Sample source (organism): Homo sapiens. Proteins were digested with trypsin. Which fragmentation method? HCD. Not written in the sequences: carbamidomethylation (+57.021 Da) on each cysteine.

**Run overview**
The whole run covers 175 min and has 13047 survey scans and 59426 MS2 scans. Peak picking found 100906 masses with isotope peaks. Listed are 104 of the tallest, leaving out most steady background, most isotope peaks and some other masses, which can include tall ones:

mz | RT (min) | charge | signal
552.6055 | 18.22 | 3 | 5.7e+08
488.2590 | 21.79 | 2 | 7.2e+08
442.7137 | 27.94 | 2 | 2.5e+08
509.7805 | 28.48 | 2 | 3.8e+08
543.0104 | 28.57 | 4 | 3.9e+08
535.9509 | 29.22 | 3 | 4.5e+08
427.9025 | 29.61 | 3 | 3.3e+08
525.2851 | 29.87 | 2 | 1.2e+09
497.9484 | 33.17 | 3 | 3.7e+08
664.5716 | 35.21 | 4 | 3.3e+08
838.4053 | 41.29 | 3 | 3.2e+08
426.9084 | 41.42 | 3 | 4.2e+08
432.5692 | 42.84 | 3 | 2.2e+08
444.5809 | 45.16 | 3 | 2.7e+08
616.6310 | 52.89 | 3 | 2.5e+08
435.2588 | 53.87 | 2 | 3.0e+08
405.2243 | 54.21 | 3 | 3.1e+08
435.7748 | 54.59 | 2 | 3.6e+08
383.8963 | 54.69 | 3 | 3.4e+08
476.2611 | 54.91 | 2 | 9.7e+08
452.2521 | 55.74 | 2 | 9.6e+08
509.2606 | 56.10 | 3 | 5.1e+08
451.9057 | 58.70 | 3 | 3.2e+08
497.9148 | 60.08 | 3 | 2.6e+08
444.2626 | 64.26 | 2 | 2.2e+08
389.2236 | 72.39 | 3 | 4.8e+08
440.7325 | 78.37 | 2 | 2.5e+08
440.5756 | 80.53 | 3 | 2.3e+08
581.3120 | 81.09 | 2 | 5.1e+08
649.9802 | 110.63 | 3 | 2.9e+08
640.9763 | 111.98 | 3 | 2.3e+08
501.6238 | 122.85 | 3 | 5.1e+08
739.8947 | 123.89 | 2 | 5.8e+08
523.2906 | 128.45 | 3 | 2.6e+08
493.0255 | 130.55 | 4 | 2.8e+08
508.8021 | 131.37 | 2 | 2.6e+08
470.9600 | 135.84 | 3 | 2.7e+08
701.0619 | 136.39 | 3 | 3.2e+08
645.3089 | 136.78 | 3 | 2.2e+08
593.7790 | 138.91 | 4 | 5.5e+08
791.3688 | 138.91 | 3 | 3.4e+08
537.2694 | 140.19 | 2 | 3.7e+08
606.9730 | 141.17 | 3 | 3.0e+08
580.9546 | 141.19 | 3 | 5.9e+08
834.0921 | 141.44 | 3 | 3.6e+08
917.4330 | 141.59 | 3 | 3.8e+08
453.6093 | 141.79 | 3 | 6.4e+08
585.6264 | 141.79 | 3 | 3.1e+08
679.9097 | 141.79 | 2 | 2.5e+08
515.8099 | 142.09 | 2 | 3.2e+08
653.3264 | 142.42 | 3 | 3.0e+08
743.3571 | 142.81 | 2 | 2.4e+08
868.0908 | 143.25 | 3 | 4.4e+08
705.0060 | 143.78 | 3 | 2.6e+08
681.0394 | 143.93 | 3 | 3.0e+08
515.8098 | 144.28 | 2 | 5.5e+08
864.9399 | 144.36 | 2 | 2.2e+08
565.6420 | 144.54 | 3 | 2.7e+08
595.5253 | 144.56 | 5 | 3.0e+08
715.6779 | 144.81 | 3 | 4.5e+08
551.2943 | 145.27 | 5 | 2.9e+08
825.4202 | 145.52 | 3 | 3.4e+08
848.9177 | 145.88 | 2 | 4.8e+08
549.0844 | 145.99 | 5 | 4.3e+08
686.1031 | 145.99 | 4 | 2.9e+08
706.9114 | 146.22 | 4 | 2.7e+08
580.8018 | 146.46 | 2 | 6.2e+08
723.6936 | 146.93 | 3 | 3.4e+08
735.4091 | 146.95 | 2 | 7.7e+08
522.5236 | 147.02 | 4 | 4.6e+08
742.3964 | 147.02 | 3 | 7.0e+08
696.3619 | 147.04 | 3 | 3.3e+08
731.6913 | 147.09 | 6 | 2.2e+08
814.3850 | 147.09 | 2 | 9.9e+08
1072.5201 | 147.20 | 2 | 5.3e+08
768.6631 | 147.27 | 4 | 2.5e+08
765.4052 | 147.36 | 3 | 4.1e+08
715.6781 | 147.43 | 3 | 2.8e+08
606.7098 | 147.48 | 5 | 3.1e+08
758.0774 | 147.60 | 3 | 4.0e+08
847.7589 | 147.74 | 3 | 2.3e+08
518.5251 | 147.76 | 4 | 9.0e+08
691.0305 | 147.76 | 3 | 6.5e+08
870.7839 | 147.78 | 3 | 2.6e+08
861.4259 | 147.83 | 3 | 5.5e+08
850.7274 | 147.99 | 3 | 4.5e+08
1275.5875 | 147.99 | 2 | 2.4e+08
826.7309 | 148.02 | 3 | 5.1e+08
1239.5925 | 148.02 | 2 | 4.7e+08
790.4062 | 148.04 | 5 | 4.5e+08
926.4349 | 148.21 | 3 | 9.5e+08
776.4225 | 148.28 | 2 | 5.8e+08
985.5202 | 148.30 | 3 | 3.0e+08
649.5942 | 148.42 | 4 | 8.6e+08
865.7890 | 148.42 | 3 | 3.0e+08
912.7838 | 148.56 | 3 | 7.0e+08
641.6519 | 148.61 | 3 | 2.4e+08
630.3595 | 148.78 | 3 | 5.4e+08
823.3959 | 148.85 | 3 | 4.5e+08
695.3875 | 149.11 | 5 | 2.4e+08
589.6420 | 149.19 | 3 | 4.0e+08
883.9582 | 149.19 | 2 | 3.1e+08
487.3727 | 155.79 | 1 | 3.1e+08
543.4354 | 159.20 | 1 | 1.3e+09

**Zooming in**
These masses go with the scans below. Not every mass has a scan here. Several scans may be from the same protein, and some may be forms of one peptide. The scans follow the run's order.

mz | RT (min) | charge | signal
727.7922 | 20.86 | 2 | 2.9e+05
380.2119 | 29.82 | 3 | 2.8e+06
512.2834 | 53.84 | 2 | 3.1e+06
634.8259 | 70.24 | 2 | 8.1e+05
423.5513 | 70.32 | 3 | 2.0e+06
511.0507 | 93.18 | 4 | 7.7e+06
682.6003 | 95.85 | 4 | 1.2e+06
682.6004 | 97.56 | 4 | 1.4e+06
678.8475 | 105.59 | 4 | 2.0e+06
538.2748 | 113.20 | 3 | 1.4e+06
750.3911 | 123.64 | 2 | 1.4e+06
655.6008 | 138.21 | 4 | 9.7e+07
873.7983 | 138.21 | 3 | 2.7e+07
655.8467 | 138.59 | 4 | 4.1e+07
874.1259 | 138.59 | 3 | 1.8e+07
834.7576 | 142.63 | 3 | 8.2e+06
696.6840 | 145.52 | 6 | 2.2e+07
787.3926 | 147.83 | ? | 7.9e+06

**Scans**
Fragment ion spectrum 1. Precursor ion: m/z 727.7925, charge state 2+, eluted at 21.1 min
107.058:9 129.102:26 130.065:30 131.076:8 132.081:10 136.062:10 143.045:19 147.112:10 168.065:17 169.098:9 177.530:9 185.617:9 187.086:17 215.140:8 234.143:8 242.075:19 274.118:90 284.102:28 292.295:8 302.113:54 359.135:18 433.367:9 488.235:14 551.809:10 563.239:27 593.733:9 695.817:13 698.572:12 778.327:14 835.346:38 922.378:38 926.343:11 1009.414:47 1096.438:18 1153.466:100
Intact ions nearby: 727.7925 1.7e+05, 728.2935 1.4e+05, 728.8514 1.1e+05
Explained peaks: 563.24 y5, 778.33 y7 +SQ, 835.35 y8 +G, 922.38 y9 +S, 1009.41 y10 +S, 1096.44 y11 +S, 1153.47 y12 +G, 302.11 b2 +DW, 359.14 b3 +G, 284.10 b2-H2O, 274.12 a2
Ranking:
  DWGSSSGSQGREDS [0.99]
Source protein: Disks large homolog 4 (DLG4, P78352)

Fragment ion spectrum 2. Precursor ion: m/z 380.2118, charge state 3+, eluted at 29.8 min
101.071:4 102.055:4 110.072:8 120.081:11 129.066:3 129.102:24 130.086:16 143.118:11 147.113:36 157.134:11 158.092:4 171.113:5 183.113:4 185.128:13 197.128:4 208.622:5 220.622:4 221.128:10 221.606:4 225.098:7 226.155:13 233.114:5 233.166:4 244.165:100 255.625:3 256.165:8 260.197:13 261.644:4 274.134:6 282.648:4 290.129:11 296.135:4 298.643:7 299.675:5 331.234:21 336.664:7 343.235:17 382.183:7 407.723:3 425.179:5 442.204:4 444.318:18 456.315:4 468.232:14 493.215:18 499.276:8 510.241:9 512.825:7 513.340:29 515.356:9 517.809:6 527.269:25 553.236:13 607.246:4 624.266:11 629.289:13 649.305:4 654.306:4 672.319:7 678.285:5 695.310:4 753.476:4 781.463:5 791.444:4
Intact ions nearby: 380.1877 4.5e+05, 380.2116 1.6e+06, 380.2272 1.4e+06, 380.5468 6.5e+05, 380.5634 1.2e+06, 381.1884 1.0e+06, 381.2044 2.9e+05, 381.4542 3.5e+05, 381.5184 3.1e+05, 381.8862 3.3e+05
Explained peaks: 147.11 y1 +K, 260.20 y2 +L, 331.23 y3 +A, 444.32 y4 +I, 515.36 y5 +A, 296.14 b3 +ASH, 425.18 b4 +E, 553.24 b5 +Q, 695.31 b7 +AA, 129.10 y1-H2O, 130.09 y1-NH3, 607.25 b6-NH3, 678.29 b7-NH3, 256.17 int. AAI, 101.07 Imm-Q, 102.06 Imm-E, 110.07 Imm-H
Ranking:
  ASHEQAAIALK [0.99]
Source protein: Disks large homolog 4 (DLG4, P78352)

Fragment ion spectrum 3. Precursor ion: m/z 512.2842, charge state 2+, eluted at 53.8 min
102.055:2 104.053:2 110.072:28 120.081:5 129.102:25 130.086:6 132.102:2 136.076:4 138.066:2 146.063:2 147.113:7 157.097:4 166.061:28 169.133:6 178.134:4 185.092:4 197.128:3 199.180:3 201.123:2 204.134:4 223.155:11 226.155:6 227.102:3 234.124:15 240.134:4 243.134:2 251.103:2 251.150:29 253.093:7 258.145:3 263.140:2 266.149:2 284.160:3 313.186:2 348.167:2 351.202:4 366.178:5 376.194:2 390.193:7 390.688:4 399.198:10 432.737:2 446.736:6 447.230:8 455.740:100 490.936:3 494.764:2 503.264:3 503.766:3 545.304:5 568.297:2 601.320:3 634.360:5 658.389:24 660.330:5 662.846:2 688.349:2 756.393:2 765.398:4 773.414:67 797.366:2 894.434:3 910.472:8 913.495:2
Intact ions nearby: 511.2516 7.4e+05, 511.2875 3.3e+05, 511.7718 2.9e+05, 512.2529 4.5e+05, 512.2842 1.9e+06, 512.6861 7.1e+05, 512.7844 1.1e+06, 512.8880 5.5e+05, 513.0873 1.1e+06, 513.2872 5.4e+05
Explained peaks: 132.10 y1 +L, 545.30 y4 +REQ, 658.39 y5 +L, 773.41 y6 +D, 910.47 y7 +H, 455.74 y7^2, 251.15 b2 +IH, 366.18 b3 +D, 240.13 b4^2 +L, 446.74 b7^2 +REQ, 243.13 y2-NH3, 756.39 y6-NH3, 447.23 y7-NH3^2, 348.17 b3-H2O, 223.16 a2, 503.77 parent-NH3^2, 253.09 int. HD, 102.06 Imm-E, 110.07 Imm-H
Ranking:
  IHDLREQL [0.98]
Source protein: Disks large homolog 4 (DLG4, P78352)

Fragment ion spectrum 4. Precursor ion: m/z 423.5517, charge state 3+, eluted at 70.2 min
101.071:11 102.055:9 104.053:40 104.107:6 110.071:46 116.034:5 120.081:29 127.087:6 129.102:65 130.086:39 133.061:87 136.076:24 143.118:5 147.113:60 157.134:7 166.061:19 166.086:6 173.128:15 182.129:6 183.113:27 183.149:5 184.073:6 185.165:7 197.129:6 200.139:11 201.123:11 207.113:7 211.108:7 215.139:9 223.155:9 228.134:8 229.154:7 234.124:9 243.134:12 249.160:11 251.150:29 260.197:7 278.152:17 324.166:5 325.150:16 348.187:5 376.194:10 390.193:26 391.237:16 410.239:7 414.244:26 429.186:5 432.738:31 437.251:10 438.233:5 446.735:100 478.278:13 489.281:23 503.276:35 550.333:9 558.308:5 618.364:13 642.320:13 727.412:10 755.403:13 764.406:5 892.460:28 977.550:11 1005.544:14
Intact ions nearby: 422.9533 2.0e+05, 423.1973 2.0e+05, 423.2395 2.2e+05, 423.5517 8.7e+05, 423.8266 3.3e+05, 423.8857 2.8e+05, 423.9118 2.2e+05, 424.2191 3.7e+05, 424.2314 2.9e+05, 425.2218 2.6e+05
Explained peaks: 133.06 y1 +N, 251.15 b2 +IH, 764.41 b6, 892.46 b7 +Q, 446.74 b7^2, 1005.54 b8 +L, 503.28 b8^2, 116.03 y1-NH3, 223.16 a2, 977.55 a8, 101.07 Imm-Q, 102.06 Imm-E, 104.05 Imm-M, 110.07 Imm-H
Ranking:
  IHDLREQLMN [0.98]
Source protein: Disks large homolog 4 (DLG4, P78352)

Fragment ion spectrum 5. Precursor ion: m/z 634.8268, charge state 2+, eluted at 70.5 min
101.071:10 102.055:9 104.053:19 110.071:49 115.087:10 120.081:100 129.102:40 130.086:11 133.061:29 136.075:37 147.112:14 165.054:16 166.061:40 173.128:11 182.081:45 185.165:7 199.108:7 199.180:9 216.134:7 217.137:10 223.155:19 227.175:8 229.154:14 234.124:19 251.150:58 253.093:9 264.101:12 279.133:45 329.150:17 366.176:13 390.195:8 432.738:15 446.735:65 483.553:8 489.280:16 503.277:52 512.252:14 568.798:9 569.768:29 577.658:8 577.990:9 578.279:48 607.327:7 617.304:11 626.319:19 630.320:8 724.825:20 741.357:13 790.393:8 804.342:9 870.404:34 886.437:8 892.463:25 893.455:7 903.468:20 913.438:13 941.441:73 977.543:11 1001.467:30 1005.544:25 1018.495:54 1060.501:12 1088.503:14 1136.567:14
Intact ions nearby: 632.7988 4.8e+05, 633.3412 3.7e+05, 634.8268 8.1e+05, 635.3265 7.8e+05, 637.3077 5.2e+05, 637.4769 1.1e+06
The same neutral mass as scan 4, in a different charge state and at about the same time. Recurring here: scan 4's b2, b7, b7^2, b8, b8^2 and y1.
Explained peaks: 133.06 y1 +N, 264.10 y2 +M, 790.39 y6, 903.47 y7 +L, 1018.50 y8 +D, 578.28 y9^2 +H, 251.15 b2 +IH, 366.18 b3 +D, 892.46 b7, 446.74 b7^2, 1005.54 b8 +L, 503.28 b8^2, 568.80 b9^2 +M, 886.44 y7-NH3, 1001.47 y8-NH3, 569.77 y9-NH3^2, 223.16 a2, 253.09 int. HD, 101.07 Imm-Q, 102.06 Imm-E, 104.05 Imm-M, 110.07 Imm-H
Ranking:
  IHDLREQLMN [0.99]
Source protein: Disks large homolog 4 (DLG4, P78352)

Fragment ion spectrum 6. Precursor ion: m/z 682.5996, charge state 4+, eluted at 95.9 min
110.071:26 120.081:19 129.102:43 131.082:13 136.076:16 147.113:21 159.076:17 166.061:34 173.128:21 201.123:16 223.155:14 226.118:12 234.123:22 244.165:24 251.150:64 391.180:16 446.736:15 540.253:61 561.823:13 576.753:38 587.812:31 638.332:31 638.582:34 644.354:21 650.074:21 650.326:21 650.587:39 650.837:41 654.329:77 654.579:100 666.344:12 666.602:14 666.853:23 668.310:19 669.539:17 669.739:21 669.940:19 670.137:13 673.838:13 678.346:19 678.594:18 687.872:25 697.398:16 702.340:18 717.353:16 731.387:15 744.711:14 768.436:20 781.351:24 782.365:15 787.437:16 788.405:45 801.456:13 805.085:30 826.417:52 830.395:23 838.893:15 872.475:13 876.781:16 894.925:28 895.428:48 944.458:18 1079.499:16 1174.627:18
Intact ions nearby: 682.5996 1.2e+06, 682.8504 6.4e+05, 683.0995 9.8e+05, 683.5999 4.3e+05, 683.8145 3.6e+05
Explained peaks: 147.11 y1 +K, 244.17 y2 +P, 801.46 y7, 1174.63 y12, 587.81 y12^2, 644.35 y13^2 +L, 687.87 y14^2 +S, 731.39 y15^2 +S, 788.41 y16^2 +N, 826.42 y23^3, 654.33 y24^4 +H, 251.15 b2 +IH, 446.74 b7^2, 129.10 y1-H2O, 697.40 y6-NH3, 223.16 a2, 666.60 parent-CH4SO^4, 678.35 parent-NH3^4, 110.07 Imm-H, 654.58 y24^4 M+1, 666.85 parent-CH4SO^4 M+1, 678.59 parent-NH3^4 M+1
Ranking:
  IHDLREQLM(+15.99)NSSLGSGTASLRSNPK [0.90]
Source protein: Disks large homolog 4 (DLG4, P78352)

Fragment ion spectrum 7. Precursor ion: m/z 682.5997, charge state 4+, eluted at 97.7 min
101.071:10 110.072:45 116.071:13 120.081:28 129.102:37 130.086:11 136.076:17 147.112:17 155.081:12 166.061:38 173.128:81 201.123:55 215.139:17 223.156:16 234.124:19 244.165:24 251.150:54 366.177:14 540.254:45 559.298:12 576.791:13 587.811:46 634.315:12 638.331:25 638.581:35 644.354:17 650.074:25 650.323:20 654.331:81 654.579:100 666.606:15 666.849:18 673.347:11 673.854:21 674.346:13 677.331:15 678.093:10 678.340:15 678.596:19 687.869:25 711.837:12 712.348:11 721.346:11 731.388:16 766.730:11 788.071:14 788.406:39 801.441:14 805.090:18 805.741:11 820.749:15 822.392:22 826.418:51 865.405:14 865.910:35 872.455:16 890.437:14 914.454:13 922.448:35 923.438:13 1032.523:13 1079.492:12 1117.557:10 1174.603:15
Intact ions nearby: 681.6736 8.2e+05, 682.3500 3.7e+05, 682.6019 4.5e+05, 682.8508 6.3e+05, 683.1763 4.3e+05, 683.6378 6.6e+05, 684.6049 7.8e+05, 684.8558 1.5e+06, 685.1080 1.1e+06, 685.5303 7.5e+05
Same precursor as scan 6, but 2 min later. Shared peaks include scan 6's y12, y12^2, y13^2, y14^2, y15^2, y16^2, y23^3 and y24^4.
Explained peaks: 147.11 y1 +K, 244.17 y2 +P, 559.30 y11^2, 1174.60 y12 +G, 587.81 y12^2, 644.35 y13^2 +L, 687.87 y14^2 +S, 731.39 y15^2 +S, 788.41 y16^2 +N, 788.07 y22^3, 826.42 y23^3 +D, 654.33 y24^4 +H, 251.15 b2 +IH, 366.18 b3 +D, 576.79 b9^2, 677.33 b11^2 +NS, 129.10 y1-H2O, 130.09 y1-NH3, 711.84 b12-H2O^2, 223.16 a2, 678.09 parent-H2O^4, 678.34 parent-NH3^4, 101.07 Imm-Q, 110.07 Imm-H, 654.58 y24^4 M+1, 678.60 parent-NH3^4 M+1
Ranking:
  IHDLREQLM(+15.99)NSSLGSGTASLRSNPK [0.90]
Source protein: Disks large homolog 4 (DLG4, P78352)

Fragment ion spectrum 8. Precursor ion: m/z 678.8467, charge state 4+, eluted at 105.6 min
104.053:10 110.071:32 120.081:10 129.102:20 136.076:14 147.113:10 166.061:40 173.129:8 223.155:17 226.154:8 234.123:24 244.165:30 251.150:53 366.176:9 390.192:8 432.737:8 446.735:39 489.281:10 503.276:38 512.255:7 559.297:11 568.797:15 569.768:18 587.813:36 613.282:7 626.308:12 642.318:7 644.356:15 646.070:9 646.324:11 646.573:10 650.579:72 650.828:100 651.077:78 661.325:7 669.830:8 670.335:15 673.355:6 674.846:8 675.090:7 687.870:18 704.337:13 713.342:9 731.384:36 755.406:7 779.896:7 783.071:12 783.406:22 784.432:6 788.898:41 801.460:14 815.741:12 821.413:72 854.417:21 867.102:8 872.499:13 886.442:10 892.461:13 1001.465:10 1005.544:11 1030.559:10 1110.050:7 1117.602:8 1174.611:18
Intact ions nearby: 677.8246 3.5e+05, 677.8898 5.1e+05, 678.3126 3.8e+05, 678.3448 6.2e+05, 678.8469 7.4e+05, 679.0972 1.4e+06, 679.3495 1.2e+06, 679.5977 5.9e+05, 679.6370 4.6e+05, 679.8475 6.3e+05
Against scan 6, the neutral mass is about 15.01 Da lighter. Shared peaks include that scan's y1, y2, y7, y12, y12^2, y13^2, y14^2 and y15^2. Moved by the same mass, divided by the ion's charge: scan 6's y23^3 to 821.41, y24^4 to 650.58.
Explained peaks: 147.11 y1 +K, 244.17 y2 +P, 801.46 y7, 872.50 y8 +A, 1030.56 y10 +GT, 1117.60 y11 +S, 559.30 y11^2, 1174.61 y12 +G, 587.81 y12^2, 644.36 y13^2 +L, 687.87 y14^2 +S, 731.38 y15^2 +S, 788.90 y16^2 +N(+0.98), 854.42 y17^2 +M, 783.07 y22^3, 821.41 y23^3 +D, 867.10 y24^3 +H, 650.58 y24^4, 251.15 b2 +IH, 366.18 b3 +D, 892.46 b7, 446.74 b7^2, 1005.54 b8 +L, 503.28 b8^2, 568.80 b9^2 +M, 626.31 b10^2 +N(+0.98), 669.83 b11^2 +S, 713.34 b12^2 +S, 129.10 y1-H2O, 226.15 y2-H2O, 784.43 y7-NH3, 779.90 y16-H2O^2, 704.34 b12-H2O^2, 223.16 a2, 104.05 Imm-M, 110.07 Imm-H, 650.83 y24^4 M+1, 651.08 y24^4 M+2, 783.41 y22^3 M+1
Ranking:
  IHDLREQLMN(+0.98)SSLGSGTASLRSNPK [0.99]
Source protein: Disks large homolog 4 (DLG4, P78352)

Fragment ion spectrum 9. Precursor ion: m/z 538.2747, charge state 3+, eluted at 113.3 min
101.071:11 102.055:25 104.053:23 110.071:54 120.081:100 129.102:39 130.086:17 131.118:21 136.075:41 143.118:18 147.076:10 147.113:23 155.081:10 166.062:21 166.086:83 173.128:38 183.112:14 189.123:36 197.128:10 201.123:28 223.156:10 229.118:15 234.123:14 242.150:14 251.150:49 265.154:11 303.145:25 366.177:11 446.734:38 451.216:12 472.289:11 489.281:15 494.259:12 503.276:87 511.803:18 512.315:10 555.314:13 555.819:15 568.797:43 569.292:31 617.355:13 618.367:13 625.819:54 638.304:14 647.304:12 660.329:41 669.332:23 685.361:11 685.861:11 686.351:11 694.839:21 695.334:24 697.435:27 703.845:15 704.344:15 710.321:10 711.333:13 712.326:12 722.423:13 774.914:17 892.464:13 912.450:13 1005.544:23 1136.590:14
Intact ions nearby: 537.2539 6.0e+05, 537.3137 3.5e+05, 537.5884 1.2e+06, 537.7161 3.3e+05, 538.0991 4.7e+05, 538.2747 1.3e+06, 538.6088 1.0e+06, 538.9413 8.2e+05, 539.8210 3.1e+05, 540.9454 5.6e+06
Against scan 5, this peptide measures about 344.16 Da heavier. Recurring here: scan 5's b2, b3, b7, b7^2, b8, b8^2 and b9^2.
Explained peaks: 189.12 y2 +LG, 251.15 b2 +IH, 366.18 b3 +D, 892.46 b7, 446.73 b7^2, 1005.54 b8 +L, 503.28 b8^2, 1136.59 b9 +M, 568.80 b9^2, 625.82 b10^2 +N, 669.33 b11^2 +S, 617.36 b5-H2O, 660.33 b11-H2O^2, 703.85 b12-H2O^2, 704.34 b12-NH3^2, 223.16 a2, 101.07 Imm-Q, 102.06 Imm-E, 104.05 Imm-M, 110.07 Imm-H
Ranking:
  IHDLREQLMNSSLG [0.99]
Source protein: Disks large homolog 4 (DLG4, P78352)

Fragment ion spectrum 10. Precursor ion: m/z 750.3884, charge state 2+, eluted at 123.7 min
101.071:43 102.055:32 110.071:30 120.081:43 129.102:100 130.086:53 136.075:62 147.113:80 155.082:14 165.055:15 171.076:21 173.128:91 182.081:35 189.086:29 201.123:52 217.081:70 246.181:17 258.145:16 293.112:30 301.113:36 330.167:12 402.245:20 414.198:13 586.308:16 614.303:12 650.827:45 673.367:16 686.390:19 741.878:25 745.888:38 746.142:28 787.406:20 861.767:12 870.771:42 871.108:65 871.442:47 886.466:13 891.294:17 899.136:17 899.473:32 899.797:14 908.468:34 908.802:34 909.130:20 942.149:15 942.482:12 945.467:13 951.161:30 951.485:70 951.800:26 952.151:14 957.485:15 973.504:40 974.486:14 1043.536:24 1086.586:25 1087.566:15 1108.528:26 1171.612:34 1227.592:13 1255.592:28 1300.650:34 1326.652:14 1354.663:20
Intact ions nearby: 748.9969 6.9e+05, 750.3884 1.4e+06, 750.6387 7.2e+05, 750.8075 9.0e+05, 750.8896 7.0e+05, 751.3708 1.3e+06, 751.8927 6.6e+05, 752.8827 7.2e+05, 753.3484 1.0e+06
Explained peaks: 402.25 y3 +LRN, 673.37 y6 +GVD, 787.41 y7 +N, 886.47 y8 +V, 973.50 y9 +S, 1086.59 y10 +L, 301.11 b3 +GDQ, 414.20 b4 +I, 741.88 parent-NH3^2, 101.07 Imm-Q
Ranking:
  GDQILSVNGVDLRN [0.90]
Source protein: Disks large homolog 4 (DLG4, P78352)

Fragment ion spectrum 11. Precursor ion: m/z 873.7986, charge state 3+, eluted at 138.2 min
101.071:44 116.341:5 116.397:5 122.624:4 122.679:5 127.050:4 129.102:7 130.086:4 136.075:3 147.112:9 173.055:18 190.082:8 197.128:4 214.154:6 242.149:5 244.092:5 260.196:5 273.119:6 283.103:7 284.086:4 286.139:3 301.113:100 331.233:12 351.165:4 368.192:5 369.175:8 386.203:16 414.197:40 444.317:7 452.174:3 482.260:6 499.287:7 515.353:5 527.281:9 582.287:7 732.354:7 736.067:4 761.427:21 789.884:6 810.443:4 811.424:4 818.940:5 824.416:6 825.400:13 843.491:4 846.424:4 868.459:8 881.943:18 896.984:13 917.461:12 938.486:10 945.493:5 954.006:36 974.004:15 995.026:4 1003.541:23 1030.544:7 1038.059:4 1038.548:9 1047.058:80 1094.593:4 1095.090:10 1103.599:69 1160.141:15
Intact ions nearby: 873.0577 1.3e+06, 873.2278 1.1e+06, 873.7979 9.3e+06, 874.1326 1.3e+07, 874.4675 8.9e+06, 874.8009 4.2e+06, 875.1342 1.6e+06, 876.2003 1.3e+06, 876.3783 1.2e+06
Against scan 2, the neutral mass is about 1480.76 Da heavier. Recurring here: scan 2's y1, y2, y3, y4 and y5.
Explained peaks: 147.11 y1 +K, 260.20 y2 +L, 331.23 y3 +A, 444.32 y4 +I, 515.35 y5 +A, 843.49 y8 +EQA, 761.43 y14^2, 818.94 y15^2 +D, 896.98 y17^2 +GV, 954.01 y18^2 +N, 1003.54 y19^2 +V, 1047.06 y20^2 +S, 1103.60 y21^2 +L, 1160.14 y22^2 +I, 173.06 b2 +GD, 301.11 b3 +Q, 414.20 b4 +I, 527.28 b5 +L, 129.10 y1-H2O, 130.09 y1-NH3, 482.26 y9-NH3^2, 945.49 y18-NH3^2, 995.03 y19-NH3^2, 1038.06 y20-H2O^2, 1038.55 y20-NH3^2, 1094.59 y21-H2O^2, 1095.09 y21-NH3^2, 283.10 b3-H2O, 284.09 b3-NH3, 811.42 b16-H2O^2, 273.12 a3, 386.20 a4, 499.29 a5, 214.15 int. QI-CO, 242.15 int. QI, 244.09 int. DQ, 101.07 Imm-Q
Ranking:
  GDQILSVNGVDLRNASHEQAAIALK [0.99]
Source protein: Disks large homolog 4 (DLG4, P78352)

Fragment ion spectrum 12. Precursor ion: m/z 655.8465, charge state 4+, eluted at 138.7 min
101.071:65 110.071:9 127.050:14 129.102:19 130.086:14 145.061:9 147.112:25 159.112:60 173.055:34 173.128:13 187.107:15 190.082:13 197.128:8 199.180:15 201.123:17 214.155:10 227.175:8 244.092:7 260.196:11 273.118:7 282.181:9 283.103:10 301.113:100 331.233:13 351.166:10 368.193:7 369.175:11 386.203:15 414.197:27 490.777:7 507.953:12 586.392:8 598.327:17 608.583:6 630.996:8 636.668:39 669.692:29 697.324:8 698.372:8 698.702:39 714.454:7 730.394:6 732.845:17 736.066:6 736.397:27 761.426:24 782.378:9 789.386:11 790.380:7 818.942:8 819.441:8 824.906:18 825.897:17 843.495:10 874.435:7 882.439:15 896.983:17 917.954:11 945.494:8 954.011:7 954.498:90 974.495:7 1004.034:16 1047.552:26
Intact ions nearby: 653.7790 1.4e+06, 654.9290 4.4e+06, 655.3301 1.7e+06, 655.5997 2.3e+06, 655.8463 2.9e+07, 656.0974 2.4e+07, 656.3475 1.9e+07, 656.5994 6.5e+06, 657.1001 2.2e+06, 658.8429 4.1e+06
Against scan 11, this peptide measures about 0.98 Da heavier. Recurring here: that scan's b4, y1, y2, y3, y8, y14^2, y15^2 and y17^2. Shifted by that mass, divided by the ion's charge: that scan's y18^2 to 954.50, y19^2 to 1004.03, y20^2 to 1047.55.
Explained peaks: 147.11 y1 +K, 260.20 y2 +L, 331.23 y3 +A, 586.39 y6 +AAI, 714.45 y7 +Q, 843.50 y8 +E, 490.78 y9^2 +H, 761.43 y14^2, 507.95 y14^3, 818.94 y15^2 +D, 896.98 y17^2 +GV, 598.33 y17^3, 954.50 y18^2 +N(+0.98), 636.67 y18^3, 1004.03 y19^2 +V, 669.69 y19^3, 1047.55 y20^2 +S, 698.70 y20^3, 736.40 y21^3 +L, 173.06 b2 +GD, 301.11 b3 +Q, 414.20 b4 +I, 129.10 y1-H2O, 130.09 y1-NH3, 945.49 y18-H2O^2, 283.10 b3-H2O, 145.06 a2, 273.12 a3, 386.20 a4, 159.11 int. SV-CO, 173.13 int. LS-CO, 187.11 int. SV, 199.18 int. IL-CO, 201.12 int. LS, 227.18 int. IL, 244.09 int. DQ, 101.07 Imm-Q, 110.07 Imm-H, 819.44 y15^2 M+1
Ranking:
  GDQILSVN(+0.98)GVDLRNASHEQAAIALK [0.98]
Source protein: Disks large homolog 4 (DLG4, P78352)

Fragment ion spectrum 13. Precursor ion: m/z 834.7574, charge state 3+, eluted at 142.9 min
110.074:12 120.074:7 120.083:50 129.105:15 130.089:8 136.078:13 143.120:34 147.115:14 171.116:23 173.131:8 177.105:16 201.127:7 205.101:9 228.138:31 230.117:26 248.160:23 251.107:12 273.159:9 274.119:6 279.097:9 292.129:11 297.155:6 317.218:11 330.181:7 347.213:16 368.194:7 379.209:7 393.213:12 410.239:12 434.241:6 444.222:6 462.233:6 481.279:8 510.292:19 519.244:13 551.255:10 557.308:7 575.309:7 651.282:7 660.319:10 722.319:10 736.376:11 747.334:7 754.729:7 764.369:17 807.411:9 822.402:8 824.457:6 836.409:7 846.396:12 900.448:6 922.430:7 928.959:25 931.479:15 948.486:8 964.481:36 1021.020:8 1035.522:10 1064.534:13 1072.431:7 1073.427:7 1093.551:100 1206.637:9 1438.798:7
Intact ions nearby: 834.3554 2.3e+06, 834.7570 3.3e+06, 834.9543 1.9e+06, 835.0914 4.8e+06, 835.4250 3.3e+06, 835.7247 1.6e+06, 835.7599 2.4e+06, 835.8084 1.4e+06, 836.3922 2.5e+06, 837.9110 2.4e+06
Explained peaks: 147.12 y1 +K, 248.16 y2 +T, 510.29 y4 +YV, 824.46 y7 +NSI, 1093.55 y10 +PGD, 1206.64 y11 +I, 736.38 y13^2 +QH, 822.40 y15^2 +GN(+0.98), 900.45 y17^2 +GV, 928.96 y18^2 +G, 964.48 y19^2 +A, 1021.02 y20^2 +I, 1064.53 y21^2 +S, 171.12 b2 +GL, 228.14 b3 +G, 462.23 b5 +FS, 575.31 b6 +I, 130.09 y1-NH3, 444.22 b5-H2O, 557.31 b6-H2O, 143.12 a2, 434.24 a5, 274.12 int. GFS-H2O, 292.13 int. GFS, 379.21 int. QHI, 110.07 Imm-H, 120.08 Imm-F, 136.08 Imm-Y
Ranking:
  GLGFSIAGGVGN(+0.98)QHIPGDNSIYVTK [0.90]
  GLGFSIAGGVGNQ(+0.98)HIPGDNSIYVTK [0.05]
Same sequence; the site is what is uncertain.
Source protein: Disks large homolog 4 (DLG4, P78352) (or a close relative)

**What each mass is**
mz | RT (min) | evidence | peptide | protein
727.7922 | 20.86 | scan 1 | DWGSSSGSQGREDS | DLG4
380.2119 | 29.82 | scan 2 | ASHEQAAIALK | DLG4
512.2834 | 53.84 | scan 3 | IHDLREQL | DLG4
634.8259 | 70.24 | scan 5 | IHDLREQLMN | DLG4
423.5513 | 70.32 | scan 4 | IHDLREQLMN | DLG4
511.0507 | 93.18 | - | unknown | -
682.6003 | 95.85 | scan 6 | IHDLREQLM(+15.99)NSSLGSGTASLRSNPK | DLG4
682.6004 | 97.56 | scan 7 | IHDLREQLM(+15.99)NSSLGSGTASLRSNPK | DLG4
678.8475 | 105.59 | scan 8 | IHDLREQLMN(+0.98)SSLGSGTASLRSNPK | DLG4
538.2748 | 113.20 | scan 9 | IHDLREQLMNSSLG | DLG4
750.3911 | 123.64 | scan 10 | GDQILSVNGVDLRN | DLG4
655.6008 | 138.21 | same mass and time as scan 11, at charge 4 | GDQILSVNGVDLRNASHEQAAIALK | DLG4
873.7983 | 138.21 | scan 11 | GDQILSVNGVDLRNASHEQAAIALK | DLG4
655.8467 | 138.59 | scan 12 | GDQILSVN(+0.98)GVDLRNASHEQAAIALK | DLG4
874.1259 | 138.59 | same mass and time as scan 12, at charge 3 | GDQILSVN(+0.98)GVDLRNASHEQAAIALK | DLG4
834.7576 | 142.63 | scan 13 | GLGFSIAGGVGN(+0.98)QHIPGDNSIYVTK (site uncertain) | DLG4 (or a close relative)
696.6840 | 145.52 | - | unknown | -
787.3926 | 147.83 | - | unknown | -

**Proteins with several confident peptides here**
- Scans 1, 2, 3, 4, 5, 6, 7, 8, 9, 10, 11, 12 and 13: 9 peptides of Disks large homolog 4 (DLG4, P78352). These scans cover residues 169-193, 356-380, 404-428 and 506-519 of its 724 residues. 1 of the peptides could also come from a close relative.